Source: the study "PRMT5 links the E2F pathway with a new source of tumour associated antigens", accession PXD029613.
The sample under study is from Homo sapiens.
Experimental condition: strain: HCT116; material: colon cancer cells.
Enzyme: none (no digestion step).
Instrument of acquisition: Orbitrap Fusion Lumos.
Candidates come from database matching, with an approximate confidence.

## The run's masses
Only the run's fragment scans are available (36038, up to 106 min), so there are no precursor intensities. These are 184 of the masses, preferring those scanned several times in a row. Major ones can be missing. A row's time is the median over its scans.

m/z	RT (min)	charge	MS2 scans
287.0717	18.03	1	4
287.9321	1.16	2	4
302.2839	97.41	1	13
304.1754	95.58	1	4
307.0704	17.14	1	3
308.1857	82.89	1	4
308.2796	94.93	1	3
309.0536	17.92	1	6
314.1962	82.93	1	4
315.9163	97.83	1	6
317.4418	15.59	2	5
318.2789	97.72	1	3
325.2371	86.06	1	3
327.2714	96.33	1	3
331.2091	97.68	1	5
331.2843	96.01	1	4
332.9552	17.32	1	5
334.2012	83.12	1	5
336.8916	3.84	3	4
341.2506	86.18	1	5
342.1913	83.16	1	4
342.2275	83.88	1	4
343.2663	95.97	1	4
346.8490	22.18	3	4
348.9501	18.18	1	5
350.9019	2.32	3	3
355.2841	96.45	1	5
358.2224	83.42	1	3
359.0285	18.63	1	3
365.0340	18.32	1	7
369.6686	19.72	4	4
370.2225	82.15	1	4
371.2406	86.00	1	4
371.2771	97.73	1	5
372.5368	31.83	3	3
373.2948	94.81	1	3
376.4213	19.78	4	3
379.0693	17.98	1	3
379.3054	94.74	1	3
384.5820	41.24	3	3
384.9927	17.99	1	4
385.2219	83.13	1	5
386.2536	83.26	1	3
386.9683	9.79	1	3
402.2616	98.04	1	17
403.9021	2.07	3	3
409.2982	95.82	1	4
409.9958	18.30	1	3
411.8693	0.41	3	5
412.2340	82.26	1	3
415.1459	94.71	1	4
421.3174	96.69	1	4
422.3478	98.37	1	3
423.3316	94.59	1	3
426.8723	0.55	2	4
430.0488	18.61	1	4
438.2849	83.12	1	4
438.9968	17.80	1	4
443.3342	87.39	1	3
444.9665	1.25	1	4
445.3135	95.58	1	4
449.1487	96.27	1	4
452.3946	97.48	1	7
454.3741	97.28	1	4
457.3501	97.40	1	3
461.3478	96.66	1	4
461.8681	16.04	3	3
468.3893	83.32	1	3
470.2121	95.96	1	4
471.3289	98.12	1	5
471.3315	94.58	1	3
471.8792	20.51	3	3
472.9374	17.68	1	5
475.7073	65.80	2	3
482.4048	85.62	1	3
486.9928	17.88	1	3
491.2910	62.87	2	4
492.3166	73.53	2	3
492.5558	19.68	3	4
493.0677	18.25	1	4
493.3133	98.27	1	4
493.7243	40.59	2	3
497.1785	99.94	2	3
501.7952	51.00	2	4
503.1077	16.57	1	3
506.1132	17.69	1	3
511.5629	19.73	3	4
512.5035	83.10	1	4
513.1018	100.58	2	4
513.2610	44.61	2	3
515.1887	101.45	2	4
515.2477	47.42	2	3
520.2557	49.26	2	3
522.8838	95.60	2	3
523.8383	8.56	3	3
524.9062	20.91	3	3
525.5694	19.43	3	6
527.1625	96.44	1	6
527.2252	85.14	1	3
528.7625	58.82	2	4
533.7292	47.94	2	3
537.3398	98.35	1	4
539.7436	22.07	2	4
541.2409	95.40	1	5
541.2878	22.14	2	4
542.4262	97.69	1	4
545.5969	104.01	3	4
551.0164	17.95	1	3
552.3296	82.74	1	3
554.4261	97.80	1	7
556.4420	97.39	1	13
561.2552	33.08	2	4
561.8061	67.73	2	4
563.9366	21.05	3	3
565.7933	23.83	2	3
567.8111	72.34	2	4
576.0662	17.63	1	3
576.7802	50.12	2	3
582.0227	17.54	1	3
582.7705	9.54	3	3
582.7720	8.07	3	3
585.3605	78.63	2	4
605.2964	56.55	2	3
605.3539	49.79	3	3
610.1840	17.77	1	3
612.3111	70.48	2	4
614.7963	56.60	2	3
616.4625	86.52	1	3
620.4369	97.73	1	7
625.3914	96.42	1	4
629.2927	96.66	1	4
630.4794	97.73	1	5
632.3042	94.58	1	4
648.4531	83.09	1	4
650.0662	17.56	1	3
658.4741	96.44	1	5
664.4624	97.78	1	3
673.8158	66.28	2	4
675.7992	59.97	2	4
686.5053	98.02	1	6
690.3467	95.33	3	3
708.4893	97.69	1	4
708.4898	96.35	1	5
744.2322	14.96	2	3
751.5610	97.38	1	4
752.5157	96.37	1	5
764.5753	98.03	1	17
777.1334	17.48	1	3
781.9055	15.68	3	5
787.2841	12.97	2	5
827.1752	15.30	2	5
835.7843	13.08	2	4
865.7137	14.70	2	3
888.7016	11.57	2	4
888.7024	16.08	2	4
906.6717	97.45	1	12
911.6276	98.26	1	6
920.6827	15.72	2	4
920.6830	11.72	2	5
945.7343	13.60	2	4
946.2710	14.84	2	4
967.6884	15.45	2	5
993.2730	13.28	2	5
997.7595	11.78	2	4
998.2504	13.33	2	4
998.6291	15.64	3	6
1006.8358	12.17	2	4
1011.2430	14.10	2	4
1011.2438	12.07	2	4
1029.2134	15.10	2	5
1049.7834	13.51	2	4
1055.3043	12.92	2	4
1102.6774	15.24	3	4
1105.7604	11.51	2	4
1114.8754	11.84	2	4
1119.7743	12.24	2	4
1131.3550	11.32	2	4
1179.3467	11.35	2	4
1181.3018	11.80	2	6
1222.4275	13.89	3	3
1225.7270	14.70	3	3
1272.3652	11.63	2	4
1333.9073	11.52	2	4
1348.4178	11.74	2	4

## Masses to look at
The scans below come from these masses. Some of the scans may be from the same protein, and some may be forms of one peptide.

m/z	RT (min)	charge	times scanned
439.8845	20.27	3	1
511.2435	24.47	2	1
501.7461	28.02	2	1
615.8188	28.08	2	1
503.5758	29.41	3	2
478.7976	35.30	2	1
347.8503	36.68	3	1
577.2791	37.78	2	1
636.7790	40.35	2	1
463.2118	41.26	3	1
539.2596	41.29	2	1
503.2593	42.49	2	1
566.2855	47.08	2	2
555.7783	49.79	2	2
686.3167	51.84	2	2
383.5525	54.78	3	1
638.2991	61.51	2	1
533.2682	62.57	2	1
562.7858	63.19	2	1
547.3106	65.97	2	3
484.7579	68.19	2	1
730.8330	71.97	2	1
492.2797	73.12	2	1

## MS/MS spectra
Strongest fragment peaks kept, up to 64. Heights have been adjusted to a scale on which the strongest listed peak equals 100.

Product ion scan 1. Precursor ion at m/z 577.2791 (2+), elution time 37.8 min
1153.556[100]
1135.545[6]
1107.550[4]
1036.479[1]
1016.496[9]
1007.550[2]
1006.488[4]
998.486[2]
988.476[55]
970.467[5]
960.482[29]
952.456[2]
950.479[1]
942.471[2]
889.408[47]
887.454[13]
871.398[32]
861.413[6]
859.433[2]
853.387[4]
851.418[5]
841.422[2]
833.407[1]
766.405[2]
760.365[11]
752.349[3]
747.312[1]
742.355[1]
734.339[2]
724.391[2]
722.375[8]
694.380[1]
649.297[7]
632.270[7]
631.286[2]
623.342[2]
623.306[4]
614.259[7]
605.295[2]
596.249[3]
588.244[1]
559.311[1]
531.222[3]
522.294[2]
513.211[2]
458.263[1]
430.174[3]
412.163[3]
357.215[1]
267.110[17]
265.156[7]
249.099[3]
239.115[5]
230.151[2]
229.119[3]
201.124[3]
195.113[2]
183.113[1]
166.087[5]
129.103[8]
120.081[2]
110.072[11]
Proposed peptide: HEYTTKEVF
P(correct): 99%
Source protein: DNA topoisomerase I, mitochondrial (TOP1MT, Q969P6)
Peak assignments:
m/z 110.072: imm H
m/z 120.081: imm F
m/z 166.087: y1+
m/z 201.124: internal-EV-CO
m/z 229.119: internal-EV
m/z 230.151: internal-TK
m/z 239.115: a2+
m/z 249.099: b2-H2O+
m/z 265.156: y2+
m/z 267.110: b2+
m/z 357.215: internal-KEV
m/z 412.163: b3-H2O+
m/z 430.174: b3+
m/z 458.263: internal-TKEV
m/z 513.211: b4-H2O+
m/z 522.294: y4+
m/z 531.222: b4+
m/z 614.259: b5-H2O+
m/z 623.342: y5+
m/z 632.270: b5+
m/z 724.391: y6+
m/z 742.355: b6-H2O+
m/z 760.365: b6+
m/z 861.413: a7+
m/z 871.398: b7-H2O+
m/z 887.454: y7+
m/z 889.408: b7+
m/z 960.482: a8+
m/z 970.467: b8-H2O+
m/z 988.476: b8+
m/z 998.486: y8-H2O+
m/z 1016.496: y8+
m/z 1153.556: precursor+

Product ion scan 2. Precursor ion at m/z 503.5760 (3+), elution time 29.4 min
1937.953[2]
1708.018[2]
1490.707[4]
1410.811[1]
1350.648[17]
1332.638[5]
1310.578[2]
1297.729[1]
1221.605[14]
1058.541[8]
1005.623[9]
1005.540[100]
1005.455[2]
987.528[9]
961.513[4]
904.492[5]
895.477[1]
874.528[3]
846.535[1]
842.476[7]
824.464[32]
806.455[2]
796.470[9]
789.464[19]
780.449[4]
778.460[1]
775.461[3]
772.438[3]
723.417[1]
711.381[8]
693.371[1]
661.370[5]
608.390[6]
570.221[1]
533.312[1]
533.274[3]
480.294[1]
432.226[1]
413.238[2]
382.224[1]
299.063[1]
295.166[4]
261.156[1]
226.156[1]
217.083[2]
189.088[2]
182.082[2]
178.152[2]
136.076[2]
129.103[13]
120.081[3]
Proposed peptide: GTEYYDGKTRRY
P(correct): 99%
Source protein: Activating signal cointegrator 1 complex subunit 3 (ASCC3, Q8N3C0)
Peak assignments:
m/z 136.076: imm Y
m/z 182.082: y1+
m/z 780.449: y6+
m/z 895.477: y7+
m/z 1058.541: y8+
m/z 1221.605: y9+
m/z 1332.638: y10-H2O+
m/z 1350.648: y10+

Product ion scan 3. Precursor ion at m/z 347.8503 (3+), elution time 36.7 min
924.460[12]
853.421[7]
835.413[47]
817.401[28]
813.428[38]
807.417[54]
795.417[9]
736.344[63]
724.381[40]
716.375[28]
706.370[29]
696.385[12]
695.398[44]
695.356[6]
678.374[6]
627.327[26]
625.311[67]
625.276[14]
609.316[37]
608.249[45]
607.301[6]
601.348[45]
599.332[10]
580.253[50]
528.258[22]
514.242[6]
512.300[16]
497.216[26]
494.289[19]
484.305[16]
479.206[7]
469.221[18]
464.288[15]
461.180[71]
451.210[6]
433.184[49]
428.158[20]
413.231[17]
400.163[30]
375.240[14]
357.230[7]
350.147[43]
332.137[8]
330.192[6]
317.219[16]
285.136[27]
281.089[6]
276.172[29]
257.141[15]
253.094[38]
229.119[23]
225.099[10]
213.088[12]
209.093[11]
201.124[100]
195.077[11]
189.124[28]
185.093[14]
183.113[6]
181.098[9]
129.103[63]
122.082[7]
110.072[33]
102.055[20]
Proposed peptide: VEPDHFKVA
P(correct): 99%
Source protein: Galectin-3 (LGALS3, P17931)
Peak assignments:
m/z 102.055: imm E
m/z 110.072: imm H
m/z 189.124: y2+
m/z 201.124: a2+
m/z 229.119: b2+
m/z 317.219: y3+
m/z 350.147: internal-PDH
m/z 375.240: internal-FKV
m/z 400.163: internal-DHF
m/z 413.231: internal-HFK
m/z 464.288: y4+
m/z 497.216: internal-PDHF
m/z 512.300: internal-HFKV
m/z 528.258: internal-DHFK
m/z 601.348: y5+
m/z 625.311: internal-PDHFK
m/z 716.375: y6+
m/z 724.381: internal-PDHFKV
m/z 795.417: y7-H2O+
m/z 813.428: y7+
m/z 835.413: b7-H2O+
m/z 853.421: b7+
m/z 924.460: y8-H2O+

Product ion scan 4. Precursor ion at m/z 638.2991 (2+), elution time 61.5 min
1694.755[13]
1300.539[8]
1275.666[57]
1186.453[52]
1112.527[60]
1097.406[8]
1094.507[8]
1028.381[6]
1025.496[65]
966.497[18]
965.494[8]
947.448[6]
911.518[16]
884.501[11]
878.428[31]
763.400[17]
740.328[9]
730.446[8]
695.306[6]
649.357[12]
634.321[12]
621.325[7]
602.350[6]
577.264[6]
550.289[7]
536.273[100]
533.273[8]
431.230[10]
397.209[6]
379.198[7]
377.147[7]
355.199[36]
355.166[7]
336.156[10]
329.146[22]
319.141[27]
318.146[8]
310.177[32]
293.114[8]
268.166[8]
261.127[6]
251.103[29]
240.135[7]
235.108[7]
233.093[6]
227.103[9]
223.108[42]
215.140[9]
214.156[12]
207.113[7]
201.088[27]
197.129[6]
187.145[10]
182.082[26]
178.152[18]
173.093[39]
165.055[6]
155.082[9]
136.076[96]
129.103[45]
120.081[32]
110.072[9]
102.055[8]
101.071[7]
Proposed peptide: YSFDNLPEKY
P(correct): 99%
Source protein: Serine/threonine-protein kinase PLK4 (PLK4, O00444)
Peak assignments:
m/z 102.055: imm E
m/z 120.081: imm F
m/z 136.076: imm Y
m/z 182.082: y1+
m/z 207.113: internal-SF-CO
m/z 223.108: a2+
m/z 227.103: internal-PE
m/z 233.093: b2-H2O+
m/z 235.108: internal-SF
m/z 251.103: b2+
m/z 310.177: y2+
m/z 355.199: internal-PEK
m/z 377.147: internal-FDN
m/z 536.273: y4+
m/z 649.357: y5+
m/z 740.328: b6+
m/z 763.400: y6+
m/z 878.428: y7+
m/z 1025.496: y8+
m/z 1112.527: y9+

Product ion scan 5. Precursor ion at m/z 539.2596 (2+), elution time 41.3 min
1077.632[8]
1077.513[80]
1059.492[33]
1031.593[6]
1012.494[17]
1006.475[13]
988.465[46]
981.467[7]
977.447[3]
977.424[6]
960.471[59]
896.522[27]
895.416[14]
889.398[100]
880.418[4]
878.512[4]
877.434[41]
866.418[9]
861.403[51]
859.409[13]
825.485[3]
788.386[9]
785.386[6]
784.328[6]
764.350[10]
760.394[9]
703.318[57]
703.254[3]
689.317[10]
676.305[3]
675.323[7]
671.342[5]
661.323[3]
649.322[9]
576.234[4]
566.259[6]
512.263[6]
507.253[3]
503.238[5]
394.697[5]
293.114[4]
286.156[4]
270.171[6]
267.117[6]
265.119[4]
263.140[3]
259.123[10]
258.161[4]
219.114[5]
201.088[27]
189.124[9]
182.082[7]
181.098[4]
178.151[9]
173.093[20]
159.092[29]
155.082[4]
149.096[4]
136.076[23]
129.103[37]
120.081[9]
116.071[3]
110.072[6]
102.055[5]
Proposed peptide: AELDHHWVA
P(correct): 99%
Source protein: Kazrin (KAZN, Q674X7)
Peak assignments:
m/z 102.055: imm E
m/z 110.072: imm H
m/z 159.092: imm W
m/z 173.093: a2+
m/z 189.124: y2+
m/z 201.088: b2+
m/z 258.161: internal-WV-CO
m/z 286.156: internal-WV
m/z 503.238: internal-LDHH
m/z 512.263: y4+
m/z 566.259: b5+
m/z 576.234: internal-DHHW
m/z 649.322: y5+
m/z 675.323: a6+
m/z 703.318: b6+
m/z 764.350: y6+
m/z 861.403: a7+
m/z 877.434: y7+
m/z 889.398: b7+
m/z 960.471: a8+
m/z 988.465: b8+
m/z 1006.475: y8+
m/z 1077.513: precursor+

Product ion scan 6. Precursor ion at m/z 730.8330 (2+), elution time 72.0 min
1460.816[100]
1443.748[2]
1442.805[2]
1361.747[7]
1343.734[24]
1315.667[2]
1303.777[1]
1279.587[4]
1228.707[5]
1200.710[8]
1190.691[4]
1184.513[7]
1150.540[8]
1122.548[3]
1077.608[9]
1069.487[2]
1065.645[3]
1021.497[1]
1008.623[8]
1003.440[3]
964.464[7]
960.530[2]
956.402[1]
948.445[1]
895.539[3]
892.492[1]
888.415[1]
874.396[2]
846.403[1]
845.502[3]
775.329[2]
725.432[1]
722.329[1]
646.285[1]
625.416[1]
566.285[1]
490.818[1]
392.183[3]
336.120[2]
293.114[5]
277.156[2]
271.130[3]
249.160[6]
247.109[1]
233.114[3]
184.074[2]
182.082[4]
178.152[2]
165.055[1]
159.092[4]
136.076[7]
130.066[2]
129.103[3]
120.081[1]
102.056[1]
Proposed peptide: YLDLKSDEWEY
P(correct): 99%
Source protein: BAG family molecular chaperone regulator 5 (BAG5, Q9UL15)
Peak assignments:
m/z 102.056: imm E
m/z 136.076: imm Y
m/z 159.092: imm W
m/z 182.082: y1+
m/z 249.160: a2+
m/z 277.156: b2+
m/z 293.114: y2-H2O+
m/z 392.183: b3+
m/z 956.402: y7+
m/z 964.464: b8+
m/z 1069.487: y8+
m/z 1122.548: a9+
m/z 1150.540: b9+
m/z 1184.513: y9+
m/z 1279.587: b10+

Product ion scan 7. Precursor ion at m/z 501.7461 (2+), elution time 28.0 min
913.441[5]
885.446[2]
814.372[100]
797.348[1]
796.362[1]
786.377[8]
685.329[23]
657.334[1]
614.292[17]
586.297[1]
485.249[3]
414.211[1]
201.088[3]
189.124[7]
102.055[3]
Proposed peptide: QREEAAEVA
P(correct): 98%
Source protein: HIRA-interacting protein 3 (HIRIP3, Q9BW71)
Peak assignments:
m/z 102.055: imm E
m/z 189.124: y2+
m/z 201.088: internal-EA
m/z 414.211: b3+
m/z 586.297: a5+
m/z 614.292: b5+
m/z 657.334: a6+
m/z 685.329: b6+
m/z 786.377: a7+
m/z 796.362: b7-H2O+
m/z 797.348: b7-NH3+
m/z 814.372: b7+
m/z 885.446: a8+
m/z 913.441: b8+

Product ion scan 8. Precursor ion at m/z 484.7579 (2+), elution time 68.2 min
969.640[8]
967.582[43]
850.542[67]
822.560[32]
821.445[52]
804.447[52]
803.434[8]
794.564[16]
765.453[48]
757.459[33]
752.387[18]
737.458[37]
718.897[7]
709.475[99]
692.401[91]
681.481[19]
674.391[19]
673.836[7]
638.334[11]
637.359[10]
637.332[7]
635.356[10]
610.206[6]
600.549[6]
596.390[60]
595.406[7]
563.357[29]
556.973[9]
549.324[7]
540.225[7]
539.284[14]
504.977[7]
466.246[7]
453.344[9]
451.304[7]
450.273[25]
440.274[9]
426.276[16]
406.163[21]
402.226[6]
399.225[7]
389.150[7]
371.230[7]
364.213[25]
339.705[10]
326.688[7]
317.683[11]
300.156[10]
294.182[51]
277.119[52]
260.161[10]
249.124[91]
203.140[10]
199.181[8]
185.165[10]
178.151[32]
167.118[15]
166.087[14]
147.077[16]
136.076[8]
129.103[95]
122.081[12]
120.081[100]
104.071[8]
Proposed peptide: FEELGVKF
P(correct): 99%
Source protein: Lactoylglutathione lyase (GLO1, Q04760)
Peak assignments:
m/z 120.081: imm F
m/z 166.087: y1+
m/z 249.124: a2+
m/z 277.119: b2+
m/z 294.182: y2+
m/z 300.156: internal-ELG
m/z 399.225: internal-ELGV
m/z 406.163: b3+
m/z 450.273: y4+
m/z 563.357: y5+
m/z 674.391: y6-H2O+
m/z 692.401: y6+
m/z 803.434: b7+
m/z 821.445: y7+

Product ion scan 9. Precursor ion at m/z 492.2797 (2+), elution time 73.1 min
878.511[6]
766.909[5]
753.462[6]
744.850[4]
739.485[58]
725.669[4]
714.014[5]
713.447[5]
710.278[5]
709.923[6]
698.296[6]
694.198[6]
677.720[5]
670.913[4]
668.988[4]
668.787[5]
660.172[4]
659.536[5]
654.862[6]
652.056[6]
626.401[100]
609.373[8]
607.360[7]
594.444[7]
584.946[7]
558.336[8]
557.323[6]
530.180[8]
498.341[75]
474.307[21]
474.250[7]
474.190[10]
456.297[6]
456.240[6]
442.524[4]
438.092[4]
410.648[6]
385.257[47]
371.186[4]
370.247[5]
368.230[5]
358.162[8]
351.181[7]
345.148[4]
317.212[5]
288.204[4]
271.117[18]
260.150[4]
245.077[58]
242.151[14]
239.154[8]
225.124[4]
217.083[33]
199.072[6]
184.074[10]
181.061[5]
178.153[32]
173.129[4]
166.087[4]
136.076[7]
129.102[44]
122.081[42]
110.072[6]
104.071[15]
Proposed peptide: DELQLPRL
P(correct): 99%
Source protein: Immunoglobulin-binding protein 1 (IGBP1, P78318)
Peak assignments:
m/z 217.083: a2+
m/z 242.151: internal-LQ
m/z 245.077: b2+
m/z 288.204: y2+
m/z 358.162: b3+
m/z 368.230: y3-NH3+
m/z 370.247: y6++
m/z 385.257: y3+
m/z 498.341: y4+
m/z 609.373: y5-NH3+
m/z 626.401: y5+
m/z 739.485: y6+

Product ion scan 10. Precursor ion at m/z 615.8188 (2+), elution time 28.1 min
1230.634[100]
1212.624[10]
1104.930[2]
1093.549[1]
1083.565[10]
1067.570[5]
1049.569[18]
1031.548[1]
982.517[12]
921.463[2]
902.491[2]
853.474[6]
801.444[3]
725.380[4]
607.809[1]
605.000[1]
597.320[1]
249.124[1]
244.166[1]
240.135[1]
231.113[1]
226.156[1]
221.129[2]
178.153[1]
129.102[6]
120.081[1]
Proposed peptide: FTEKQRMKY
P(correct): 99%
Source protein: Ankyrin repeat domain-containing protein 18A (ANKRD18A, Q8IVF6)
Peak assignments:
m/z 120.081: imm F
m/z 221.129: a2+
m/z 231.113: b2-H2O+
m/z 249.124: b2+
m/z 597.320: y4+
m/z 725.380: y5+
m/z 853.474: y6+
m/z 921.463: b7+
m/z 982.517: y7+
m/z 1031.548: b8-H2O+
m/z 1049.569: b8+
m/z 1083.565: y8+
m/z 1230.634: precursor+

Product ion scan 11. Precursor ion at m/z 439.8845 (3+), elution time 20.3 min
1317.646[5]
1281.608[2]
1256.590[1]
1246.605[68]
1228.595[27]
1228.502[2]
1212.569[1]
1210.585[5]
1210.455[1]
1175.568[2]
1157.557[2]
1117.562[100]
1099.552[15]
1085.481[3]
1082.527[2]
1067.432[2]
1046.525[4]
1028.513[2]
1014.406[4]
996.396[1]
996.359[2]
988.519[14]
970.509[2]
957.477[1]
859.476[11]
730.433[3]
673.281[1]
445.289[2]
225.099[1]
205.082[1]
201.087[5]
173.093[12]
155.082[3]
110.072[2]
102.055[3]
Proposed peptide: AEEEEREKRAA
P(correct): 99%
Source protein: Nuclear speckle splicing regulatory protein 1 (NSRP1, Q9H0G5)
Peak assignments:
m/z 102.055: imm E
m/z 173.093: a2+
m/z 201.087: b2+
m/z 445.289: y4+
m/z 730.433: y6+
m/z 859.476: y7+
m/z 970.509: y8-H2O+
m/z 988.519: y8+
m/z 1099.552: y9-H2O+
m/z 1117.562: y9+
m/z 1157.557: b9+
m/z 1210.585: b10-H2O+
m/z 1228.595: b10+
m/z 1246.605: y10+
m/z 1317.646: precursor+

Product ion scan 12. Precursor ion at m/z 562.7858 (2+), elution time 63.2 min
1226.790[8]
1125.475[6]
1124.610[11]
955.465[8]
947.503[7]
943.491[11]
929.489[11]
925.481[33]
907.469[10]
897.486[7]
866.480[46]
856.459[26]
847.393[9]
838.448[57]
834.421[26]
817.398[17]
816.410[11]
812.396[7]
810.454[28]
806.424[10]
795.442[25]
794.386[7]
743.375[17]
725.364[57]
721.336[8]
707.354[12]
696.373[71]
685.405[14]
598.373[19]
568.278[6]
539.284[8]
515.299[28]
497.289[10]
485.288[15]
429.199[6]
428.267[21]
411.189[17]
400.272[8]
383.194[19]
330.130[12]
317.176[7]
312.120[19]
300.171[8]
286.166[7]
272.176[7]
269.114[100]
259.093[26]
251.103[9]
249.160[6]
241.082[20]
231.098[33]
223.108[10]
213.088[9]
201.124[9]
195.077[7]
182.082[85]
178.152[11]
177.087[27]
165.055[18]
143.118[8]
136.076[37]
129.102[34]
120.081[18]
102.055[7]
Proposed peptide: EEAVKWISY
P(correct): 99%
Source protein: Activating signal cointegrator 1 complex subunit 3 (ASCC3, Q8N3C0)
Peak assignments:
m/z 102.055: a1+
m/z 136.076: imm Y
m/z 182.082: y1+
m/z 201.124: internal-IS
m/z 231.098: a2+
m/z 241.082: b2-H2O+
m/z 251.103: y2-H2O+
m/z 259.093: b2+
m/z 269.114: y2+
m/z 272.176: internal-WI-CO
m/z 300.171: internal-WI
m/z 312.120: b3-H2O+
m/z 330.130: b3+
m/z 411.189: b4-H2O+
m/z 428.267: internal-KWI
m/z 429.199: b4+
m/z 485.288: internal-AVKW
m/z 515.299: internal-KWIS
m/z 539.284: b5-H2O+
m/z 568.278: y4+
m/z 696.373: y5+
m/z 725.364: b6-H2O+
m/z 743.375: b6+
m/z 795.442: y6+
m/z 838.448: b7-H2O+
m/z 856.459: b7+
m/z 866.480: y7+
m/z 925.481: b8-H2O+
m/z 943.491: b8+

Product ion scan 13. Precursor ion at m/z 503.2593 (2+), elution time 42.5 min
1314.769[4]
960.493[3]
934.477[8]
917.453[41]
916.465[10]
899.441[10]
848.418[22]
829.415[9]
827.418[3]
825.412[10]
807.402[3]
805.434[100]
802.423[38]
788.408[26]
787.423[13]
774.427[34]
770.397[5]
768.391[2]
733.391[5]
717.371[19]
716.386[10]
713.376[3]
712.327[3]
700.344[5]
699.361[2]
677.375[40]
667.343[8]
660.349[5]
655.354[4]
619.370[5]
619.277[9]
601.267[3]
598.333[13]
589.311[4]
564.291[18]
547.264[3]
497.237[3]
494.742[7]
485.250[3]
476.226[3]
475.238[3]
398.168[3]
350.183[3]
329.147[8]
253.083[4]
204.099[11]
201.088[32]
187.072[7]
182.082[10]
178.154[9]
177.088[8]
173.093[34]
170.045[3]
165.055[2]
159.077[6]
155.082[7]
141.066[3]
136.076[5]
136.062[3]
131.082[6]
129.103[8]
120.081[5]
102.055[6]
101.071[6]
Proposed peptide: AEQLRGFNA
P(correct): 99%
Source protein: Laminin subunit beta-3 (LAMB3, Q13751)
Peak assignments:
m/z 101.071: imm Q
m/z 102.055: imm E
m/z 120.081: imm F
m/z 173.093: a2+
m/z 187.072: y2-NH3+
m/z 201.088: b2+
m/z 204.099: y2+
m/z 329.147: b3+
m/z 547.264: y5-NH3+
m/z 564.291: y5+
m/z 598.333: b5+
m/z 655.354: b6+
m/z 660.349: y6-NH3+
m/z 677.375: y6+
m/z 774.427: a7+
m/z 788.408: y7-NH3+
m/z 802.423: b7+
m/z 805.434: y7+
m/z 899.441: b8-NH3+
m/z 916.465: b8+
m/z 917.453: y8-NH3+
m/z 934.477: y8+

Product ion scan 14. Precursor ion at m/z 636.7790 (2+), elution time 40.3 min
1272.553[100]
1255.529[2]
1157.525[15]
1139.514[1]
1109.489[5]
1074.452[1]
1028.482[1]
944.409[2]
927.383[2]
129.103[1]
Proposed peptide: DEREREEFY
P(correct): 90%
Source protein: V-type proton ATPase subunit D (ATP6V1D, Q9Y5K8)
Peak assignments:
m/z 927.383: b7-NH3+
m/z 944.409: b7+
m/z 1028.482: y7+
m/z 1074.452: b8-NH3+
m/z 1139.514: y8-H2O+
m/z 1157.525: y8+
m/z 1272.553: precursor+

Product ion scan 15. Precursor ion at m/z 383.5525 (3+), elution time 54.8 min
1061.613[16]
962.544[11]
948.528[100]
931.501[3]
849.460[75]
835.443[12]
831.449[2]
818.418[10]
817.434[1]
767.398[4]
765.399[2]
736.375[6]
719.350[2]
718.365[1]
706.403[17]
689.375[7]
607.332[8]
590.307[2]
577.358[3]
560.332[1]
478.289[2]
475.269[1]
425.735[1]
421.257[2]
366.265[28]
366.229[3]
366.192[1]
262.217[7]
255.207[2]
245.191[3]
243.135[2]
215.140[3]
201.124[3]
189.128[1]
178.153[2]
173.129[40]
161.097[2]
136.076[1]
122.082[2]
Proposed peptide: SLLEERFRV
P(correct): 99%
Source protein: DNA-directed RNA polymerase II subunit RPB11-a (POLR2J, P52435)
Peak assignments:
m/z 173.129: a2+
m/z 201.124: b2+
m/z 215.140: internal-LE-CO
m/z 243.135: internal-LE
m/z 421.257: y3+
m/z 560.332: y4-NH3+
m/z 577.358: y4+
m/z 689.375: y5-NH3+
m/z 706.403: y5+
m/z 817.434: y6-H2O+
m/z 818.418: y6-NH3+
m/z 835.443: y6+
m/z 931.501: y7-NH3+
m/z 948.528: y7+
m/z 1061.613: y8+

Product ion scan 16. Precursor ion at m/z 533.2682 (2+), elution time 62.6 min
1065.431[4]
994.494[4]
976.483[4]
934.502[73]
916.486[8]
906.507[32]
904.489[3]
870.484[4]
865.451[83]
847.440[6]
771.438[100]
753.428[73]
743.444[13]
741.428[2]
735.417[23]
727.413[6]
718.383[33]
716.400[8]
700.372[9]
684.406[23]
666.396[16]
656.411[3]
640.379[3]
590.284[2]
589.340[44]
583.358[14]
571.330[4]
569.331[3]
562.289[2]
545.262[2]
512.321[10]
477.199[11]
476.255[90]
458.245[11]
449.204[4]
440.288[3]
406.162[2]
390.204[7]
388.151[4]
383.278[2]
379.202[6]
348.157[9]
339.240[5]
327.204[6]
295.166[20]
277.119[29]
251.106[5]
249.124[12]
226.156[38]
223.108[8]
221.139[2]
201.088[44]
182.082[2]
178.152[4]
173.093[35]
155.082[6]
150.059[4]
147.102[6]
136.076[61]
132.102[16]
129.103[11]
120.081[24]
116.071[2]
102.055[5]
Proposed peptide: AEFELPKTM
P(correct): 99%
Source protein: Immunoglobulin-binding protein 1 (IGBP1, P78318)
Peak assignments:
m/z 102.055: imm E
m/z 120.081: imm F
m/z 150.059: y1+
m/z 173.093: a2+
m/z 201.088: b2+
m/z 251.106: y2+
m/z 327.204: internal-PKT
m/z 339.240: internal-LPK
m/z 348.157: b3+
m/z 379.202: y3+
m/z 388.151: internal-EFE-H2O
m/z 390.204: internal-FEL
m/z 406.162: internal-EFE
m/z 440.288: internal-LPKT
m/z 449.204: a4+
m/z 458.245: y4-H2O+
m/z 476.255: y4+
m/z 477.199: b4+
m/z 562.289: a5+
m/z 571.330: y5-H2O+
m/z 589.340: y5+
m/z 590.284: b5+
m/z 700.372: y6-H2O+
m/z 718.383: y6+
m/z 847.440: y7-H2O+
m/z 865.451: y7+
m/z 916.486: b8+
m/z 976.483: y8-H2O+
m/z 994.494: y8+
Probably co-isolated: RLLEATSYL/2 at m/z 533.30, with y1+ 132.102, y2+ 295.166, b3+ 383.278, b4+ 512.321, b5+ 583.358, b6+ 684.406, b7+ 771.438, b8+ 934.502

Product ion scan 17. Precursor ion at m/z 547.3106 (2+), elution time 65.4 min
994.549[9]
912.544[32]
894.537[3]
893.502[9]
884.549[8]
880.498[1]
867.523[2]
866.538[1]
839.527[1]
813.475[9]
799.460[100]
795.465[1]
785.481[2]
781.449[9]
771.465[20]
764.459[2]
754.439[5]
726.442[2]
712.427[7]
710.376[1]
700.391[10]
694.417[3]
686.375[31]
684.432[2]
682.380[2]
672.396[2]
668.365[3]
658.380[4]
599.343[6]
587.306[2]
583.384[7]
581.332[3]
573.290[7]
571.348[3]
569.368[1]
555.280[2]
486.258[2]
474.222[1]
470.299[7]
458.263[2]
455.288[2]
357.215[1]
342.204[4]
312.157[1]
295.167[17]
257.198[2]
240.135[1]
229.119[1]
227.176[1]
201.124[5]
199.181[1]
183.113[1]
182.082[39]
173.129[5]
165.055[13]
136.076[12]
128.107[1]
Proposed peptide: VTEKDLLLY
P(correct): 99%
Source protein: Beta-2-syntrophin (SNTB2, Q13425)
Peak assignments:
m/z 136.076: imm Y
m/z 173.129: a2+
m/z 182.082: y1+
m/z 183.113: b2-H2O+
m/z 199.181: internal-LL-CO
m/z 201.124: b2+
m/z 227.176: internal-LL
m/z 229.119: internal-DL
m/z 295.167: y2+
m/z 312.157: b3-H2O+
m/z 342.204: internal-DLL
m/z 357.215: internal-KDL
m/z 455.288: internal-DLLL
m/z 458.263: b4+
m/z 470.299: internal-KDLL
m/z 474.222: internal-TEKD
m/z 486.258: internal-EKDL
m/z 555.280: b5-H2O+
m/z 573.290: b5+
m/z 658.380: a6+
m/z 668.365: b6-H2O+
m/z 686.375: b6+
m/z 764.459: y6+
m/z 771.465: a7+
m/z 781.449: b7-H2O+
m/z 799.460: b7+
m/z 884.549: a8+
m/z 893.502: y7+
m/z 894.537: b8-H2O+
m/z 912.544: b8+
m/z 994.549: y8+

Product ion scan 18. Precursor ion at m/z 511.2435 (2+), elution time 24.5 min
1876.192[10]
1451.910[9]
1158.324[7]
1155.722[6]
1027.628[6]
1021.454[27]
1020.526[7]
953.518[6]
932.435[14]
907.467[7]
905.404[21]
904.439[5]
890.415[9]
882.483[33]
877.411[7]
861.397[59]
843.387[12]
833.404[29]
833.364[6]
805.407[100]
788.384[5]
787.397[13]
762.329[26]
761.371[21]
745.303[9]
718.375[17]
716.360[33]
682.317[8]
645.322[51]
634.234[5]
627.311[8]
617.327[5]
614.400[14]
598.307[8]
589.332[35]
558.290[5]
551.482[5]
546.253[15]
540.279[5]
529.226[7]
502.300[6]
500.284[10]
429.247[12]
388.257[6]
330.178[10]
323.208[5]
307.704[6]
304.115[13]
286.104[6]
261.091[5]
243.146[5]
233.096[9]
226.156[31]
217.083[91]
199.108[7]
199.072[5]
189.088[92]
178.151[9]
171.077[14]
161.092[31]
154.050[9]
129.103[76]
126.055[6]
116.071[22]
Proposed peptide: SESESNKVAA
P(correct): 99%
Source protein: Nuclear pore complex protein Nup50 (NUP50, Q9UKX7)
Peak assignments:
m/z 161.092: y2+
m/z 189.088: a2+
m/z 199.072: b2-H2O+
m/z 217.083: b2+
m/z 243.146: internal-NK
m/z 286.104: b3-H2O+
m/z 304.115: b3+
m/z 330.178: internal-SNK
m/z 388.257: y4+
m/z 429.247: internal-SNKV
m/z 502.300: y5+
m/z 589.332: y6+
m/z 634.234: b6+
m/z 718.375: y7+
m/z 745.303: b7-NH3+
m/z 762.329: b7+
m/z 787.397: y8-H2O+
m/z 788.384: y8-NH3+
m/z 805.407: y8+
m/z 833.404: a8+
m/z 843.387: b8-H2O+
m/z 861.397: b8+
m/z 904.439: a9+
m/z 932.435: b9+

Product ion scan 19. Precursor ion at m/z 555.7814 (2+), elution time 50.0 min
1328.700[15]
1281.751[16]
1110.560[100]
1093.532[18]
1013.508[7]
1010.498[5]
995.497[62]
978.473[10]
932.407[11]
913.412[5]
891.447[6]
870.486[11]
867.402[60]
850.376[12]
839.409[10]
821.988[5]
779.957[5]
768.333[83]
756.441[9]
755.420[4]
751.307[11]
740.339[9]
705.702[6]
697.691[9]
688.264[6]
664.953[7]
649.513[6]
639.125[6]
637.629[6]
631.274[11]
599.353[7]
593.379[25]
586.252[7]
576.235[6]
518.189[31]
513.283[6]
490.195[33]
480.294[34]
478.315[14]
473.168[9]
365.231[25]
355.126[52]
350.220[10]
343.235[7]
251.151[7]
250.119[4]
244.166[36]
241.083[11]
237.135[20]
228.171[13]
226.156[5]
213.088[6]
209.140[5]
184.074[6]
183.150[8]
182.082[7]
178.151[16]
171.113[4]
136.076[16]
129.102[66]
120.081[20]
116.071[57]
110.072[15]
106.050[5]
Proposed peptide: [-17.0265]-QENYIHVKP
P(correct): 99%
Source protein: Replication factor C subunit 1 (RFC1, P35251)
Peak assignments:
m/z 110.072: imm H
m/z 116.071: y1+
m/z 136.076: imm Y
m/z 209.140: internal-HV-CO
m/z 213.088: a2+
m/z 226.156: y2-H2O+
m/z 228.171: internal-VK
m/z 237.135: internal-HV
m/z 241.083: b2+
m/z 244.166: y2+
m/z 251.151: internal-IH
m/z 343.235: y3+
m/z 350.220: internal-IHV
m/z 355.126: b3+
m/z 365.231: internal-HVK
m/z 478.315: internal-IHVK
m/z 480.294: y4+
m/z 490.195: a4+
m/z 513.283: internal-YIHV
m/z 518.189: b4+
m/z 593.379: y5+
m/z 631.274: b5+
m/z 740.339: a6+
m/z 751.307: b6-NH3+
m/z 756.441: y6+
m/z 768.333: b6+
m/z 839.409: a7+
m/z 850.376: b7-NH3+
m/z 867.402: b7+
m/z 870.486: y7+
m/z 978.473: b8-NH3+
m/z 995.497: b8+
m/z 1110.560: precursor+

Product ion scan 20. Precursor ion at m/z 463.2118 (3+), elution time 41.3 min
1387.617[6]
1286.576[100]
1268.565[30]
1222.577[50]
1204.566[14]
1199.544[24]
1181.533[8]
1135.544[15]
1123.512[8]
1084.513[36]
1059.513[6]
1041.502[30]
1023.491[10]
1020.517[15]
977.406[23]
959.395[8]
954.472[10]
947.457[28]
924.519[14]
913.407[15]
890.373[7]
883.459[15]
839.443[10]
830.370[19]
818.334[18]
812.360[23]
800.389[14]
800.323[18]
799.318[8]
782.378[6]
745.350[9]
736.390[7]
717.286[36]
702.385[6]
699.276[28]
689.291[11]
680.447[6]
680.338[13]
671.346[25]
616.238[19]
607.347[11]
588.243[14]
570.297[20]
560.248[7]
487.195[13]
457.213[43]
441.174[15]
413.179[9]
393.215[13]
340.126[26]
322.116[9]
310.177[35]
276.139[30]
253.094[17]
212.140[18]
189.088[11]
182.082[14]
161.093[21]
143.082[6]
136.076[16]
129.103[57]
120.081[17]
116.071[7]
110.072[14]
Proposed peptide: TSDHFETIM[+15.9949]KY
P(correct): 99%
Source protein: Bifunctional glutamate/proline--tRNA ligase (EPRS1, P07814)
Peak assignments:
m/z 110.072: imm H
m/z 120.081: imm F
m/z 136.076: imm Y
m/z 161.093: a2+
m/z 182.082: y1+
m/z 189.088: b2+
m/z 253.094: internal-DH
m/z 276.139: internal-M[+15.9949]K
m/z 310.177: y2+
m/z 322.116: internal-SDH-H2O
m/z 340.126: internal-SDH
m/z 393.215: y3-CH4SO+
m/z 413.179: a4+
m/z 441.174: b4+
m/z 457.213: y3+
m/z 487.195: internal-SDHF
m/z 560.248: a5+
m/z 570.297: y4+
m/z 588.243: b5+
m/z 607.347: y5-CH4SO+
m/z 671.346: y5+
m/z 689.291: a6+
m/z 699.276: b6-H2O+
m/z 717.286: b6+
m/z 736.390: y6-CH4SO+
m/z 782.378: y6-H2O+
m/z 800.323: b7-H2O+
m/z 800.389: y6+
m/z 818.334: b7+
m/z 883.459: y7-CH4SO+
m/z 913.407: b8-H2O+
m/z 947.457: y7+
m/z 1020.517: y8-CH4SO+
m/z 1084.513: y8+
m/z 1135.544: y9-CH4SO+
m/z 1181.533: y9-H2O+
m/z 1199.544: y9+
m/z 1222.577: y10-CH4SO+
m/z 1268.565: y10-H2O+
m/z 1286.576: y10+
m/z 1387.617: precursor+

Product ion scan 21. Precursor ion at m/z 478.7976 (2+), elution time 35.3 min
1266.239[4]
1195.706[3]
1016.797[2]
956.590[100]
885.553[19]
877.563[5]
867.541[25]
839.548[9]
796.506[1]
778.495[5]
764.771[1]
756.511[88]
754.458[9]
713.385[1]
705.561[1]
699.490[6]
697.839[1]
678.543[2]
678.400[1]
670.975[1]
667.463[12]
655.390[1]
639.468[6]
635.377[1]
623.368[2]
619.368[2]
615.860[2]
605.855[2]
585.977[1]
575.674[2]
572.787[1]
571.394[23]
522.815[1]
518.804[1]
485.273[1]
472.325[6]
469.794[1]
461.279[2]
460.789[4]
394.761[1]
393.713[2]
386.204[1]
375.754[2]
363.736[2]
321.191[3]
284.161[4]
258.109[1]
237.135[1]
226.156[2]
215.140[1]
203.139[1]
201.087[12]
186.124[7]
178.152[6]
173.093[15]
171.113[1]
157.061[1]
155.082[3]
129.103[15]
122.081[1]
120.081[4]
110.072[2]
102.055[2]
Proposed peptide: AEGKVRLLA
P(correct): 99%
Source protein: Peroxiredoxin-5, mitochondrial (PRDX5, P30044)
Peak assignments:
m/z 102.055: imm E
m/z 173.093: a2+
m/z 186.124: internal-GK
m/z 201.087: b2+
m/z 203.139: y2+
m/z 258.109: b3+
m/z 321.191: b6++
m/z 386.204: b4+
m/z 469.794: precursor-H2O++
m/z 472.325: y4+
m/z 485.273: b5+
m/z 571.394: y5+
m/z 623.368: b6-H2O+
m/z 699.490: y6+
m/z 754.458: b7+
m/z 756.511: y7+
m/z 839.548: a8+
m/z 867.541: b8+
m/z 885.553: y8+
m/z 956.590: precursor+

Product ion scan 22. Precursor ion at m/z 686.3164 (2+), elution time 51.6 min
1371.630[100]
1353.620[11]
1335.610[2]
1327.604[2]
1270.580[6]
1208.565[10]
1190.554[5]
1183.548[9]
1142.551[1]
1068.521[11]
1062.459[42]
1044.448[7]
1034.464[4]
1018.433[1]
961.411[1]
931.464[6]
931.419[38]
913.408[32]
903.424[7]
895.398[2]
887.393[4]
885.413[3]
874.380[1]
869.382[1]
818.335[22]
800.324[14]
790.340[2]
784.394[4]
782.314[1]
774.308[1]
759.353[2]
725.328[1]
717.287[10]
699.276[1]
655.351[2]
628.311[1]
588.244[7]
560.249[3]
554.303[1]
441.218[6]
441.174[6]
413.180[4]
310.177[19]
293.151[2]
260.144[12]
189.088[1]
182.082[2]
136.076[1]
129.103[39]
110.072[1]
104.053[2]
Compared with scan 20, the neutral mass is about 16.00 Da lighter. Shared peaks include scan 20's b2+, b4+, b5+, b6+, b7+, y1+ and y2+. Moved by the same mass: that scan's y3+ to 441.218, y4+ to 554.303, y5+ to 655.351, y6+ to 784.394, y7+ to 931.464.
Proposed peptide: TSDHFETIMKY
P(correct): 99%
Source protein: Bifunctional glutamate/proline--tRNA ligase (EPRS1, P07814)
Peak assignments:
m/z 104.053: imm M
m/z 110.072: imm H
m/z 136.076: imm Y
m/z 182.082: y1+
m/z 189.088: b2+
m/z 260.144: internal-MK
m/z 293.151: y2-NH3+
m/z 310.177: y2+
m/z 413.180: a4+
m/z 441.174: b4+
m/z 441.218: y3+
m/z 554.303: y4+
m/z 560.249: a5+
m/z 588.244: b5+
m/z 655.351: y5+
m/z 699.276: b6-H2O+
m/z 717.287: b6+
m/z 784.394: y6+
m/z 790.340: a7+
m/z 800.324: b7-H2O+
m/z 818.335: b7+
m/z 903.424: a8+
m/z 913.408: b8-H2O+
m/z 931.419: b8+
m/z 931.464: y7+
m/z 1034.464: a9+
m/z 1044.448: b9-H2O+
m/z 1062.459: b9+
m/z 1068.521: y8+
m/z 1183.548: y9+
m/z 1190.554: b10+
m/z 1270.580: y10+
m/z 1371.630: precursor+

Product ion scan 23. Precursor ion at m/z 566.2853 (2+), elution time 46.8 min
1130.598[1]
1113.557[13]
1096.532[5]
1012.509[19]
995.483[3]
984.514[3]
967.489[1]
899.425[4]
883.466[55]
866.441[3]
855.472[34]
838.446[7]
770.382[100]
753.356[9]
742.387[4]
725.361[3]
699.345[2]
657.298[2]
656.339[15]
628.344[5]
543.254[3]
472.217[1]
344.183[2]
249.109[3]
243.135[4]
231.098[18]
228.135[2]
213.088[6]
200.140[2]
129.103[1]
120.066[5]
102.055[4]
Proposed peptide: AERDALNIET
P(correct): 99%
Source protein: Annexin A2 (ANXA2, P07355) (or a close relative)
Peak assignments:
m/z 102.055: y1-H2O+
m/z 120.066: y1+
m/z 200.140: internal-LN-CO
m/z 228.135: internal-LN
m/z 231.098: y2-H2O+
m/z 243.135: internal-IE
m/z 249.109: y2+
m/z 344.183: y3-H2O+
m/z 472.217: b4+
m/z 543.254: b5+
m/z 628.344: a6+
m/z 656.339: b6+
m/z 742.387: a7+
m/z 753.356: b7-NH3+
m/z 770.382: b7+
m/z 855.472: a8+
m/z 866.441: b8-NH3+
m/z 883.466: b8+
m/z 984.514: a9+
m/z 995.483: b9-NH3+
m/z 1012.509: b9+

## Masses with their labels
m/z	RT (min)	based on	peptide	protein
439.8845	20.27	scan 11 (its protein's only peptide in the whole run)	AEEEEREKRAA	NSRP1 (rests on one peptide)
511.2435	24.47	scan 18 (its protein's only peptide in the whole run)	SESESNKVAA	NUP50 (rests on one peptide)
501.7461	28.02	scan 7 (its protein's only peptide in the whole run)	QREEAAEVA	HIRIP3 (rests on one peptide)
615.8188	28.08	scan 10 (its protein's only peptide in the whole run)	FTEKQRMKY	ANKRD18A (rests on one peptide)
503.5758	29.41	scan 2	GTEYYDGKTRRY	ASCC3
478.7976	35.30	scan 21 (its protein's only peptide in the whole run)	AEGKVRLLA	PRDX5 (rests on one peptide)
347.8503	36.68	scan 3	VEPDHFKVA	LGALS3
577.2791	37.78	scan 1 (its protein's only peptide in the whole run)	HEYTTKEVF	TOP1MT (rests on one peptide)
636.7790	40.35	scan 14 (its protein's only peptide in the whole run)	DEREREEFY	ATP6V1D (rests on one peptide)
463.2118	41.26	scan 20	TSDHFETIM[+15.9949]KY	EPRS1
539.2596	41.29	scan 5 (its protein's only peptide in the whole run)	AELDHHWVA	KAZN (rests on one peptide)
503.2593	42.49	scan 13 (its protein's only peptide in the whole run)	AEQLRGFNA	LAMB3 (rests on one peptide)
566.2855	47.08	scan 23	AERDALNIET	ANXA2 (or a close relative)
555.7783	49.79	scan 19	[-17.0265]-QENYIHVKP	RFC1
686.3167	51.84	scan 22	TSDHFETIMKY	EPRS1
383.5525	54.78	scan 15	SLLEERFRV	POLR2J
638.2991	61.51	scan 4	YSFDNLPEKY	PLK4
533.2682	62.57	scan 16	AEFELPKTM	IGBP1
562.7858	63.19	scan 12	EEAVKWISY	ASCC3
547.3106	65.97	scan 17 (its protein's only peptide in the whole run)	VTEKDLLLY	SNTB2 (rests on one peptide)
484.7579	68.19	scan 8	FEELGVKF	GLO1
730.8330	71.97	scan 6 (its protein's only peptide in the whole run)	YLDLKSDEWEY	BAG5 (rests on one peptide)
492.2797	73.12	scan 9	DELQLPRL	IGBP1

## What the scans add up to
- Scans 2 and 12: 2 peptides of Activating signal cointegrator 1 complex subunit 3 (ASCC3, Q8N3C0). These scans cover residues 911-919 and 1664-1675 of its 2202 residues.
- Scans 9 and 16: 2 peptides of Immunoglobulin-binding protein 1 (IGBP1, P78318). These scans cover residues 5-12 and 122-130 of its 339 residues.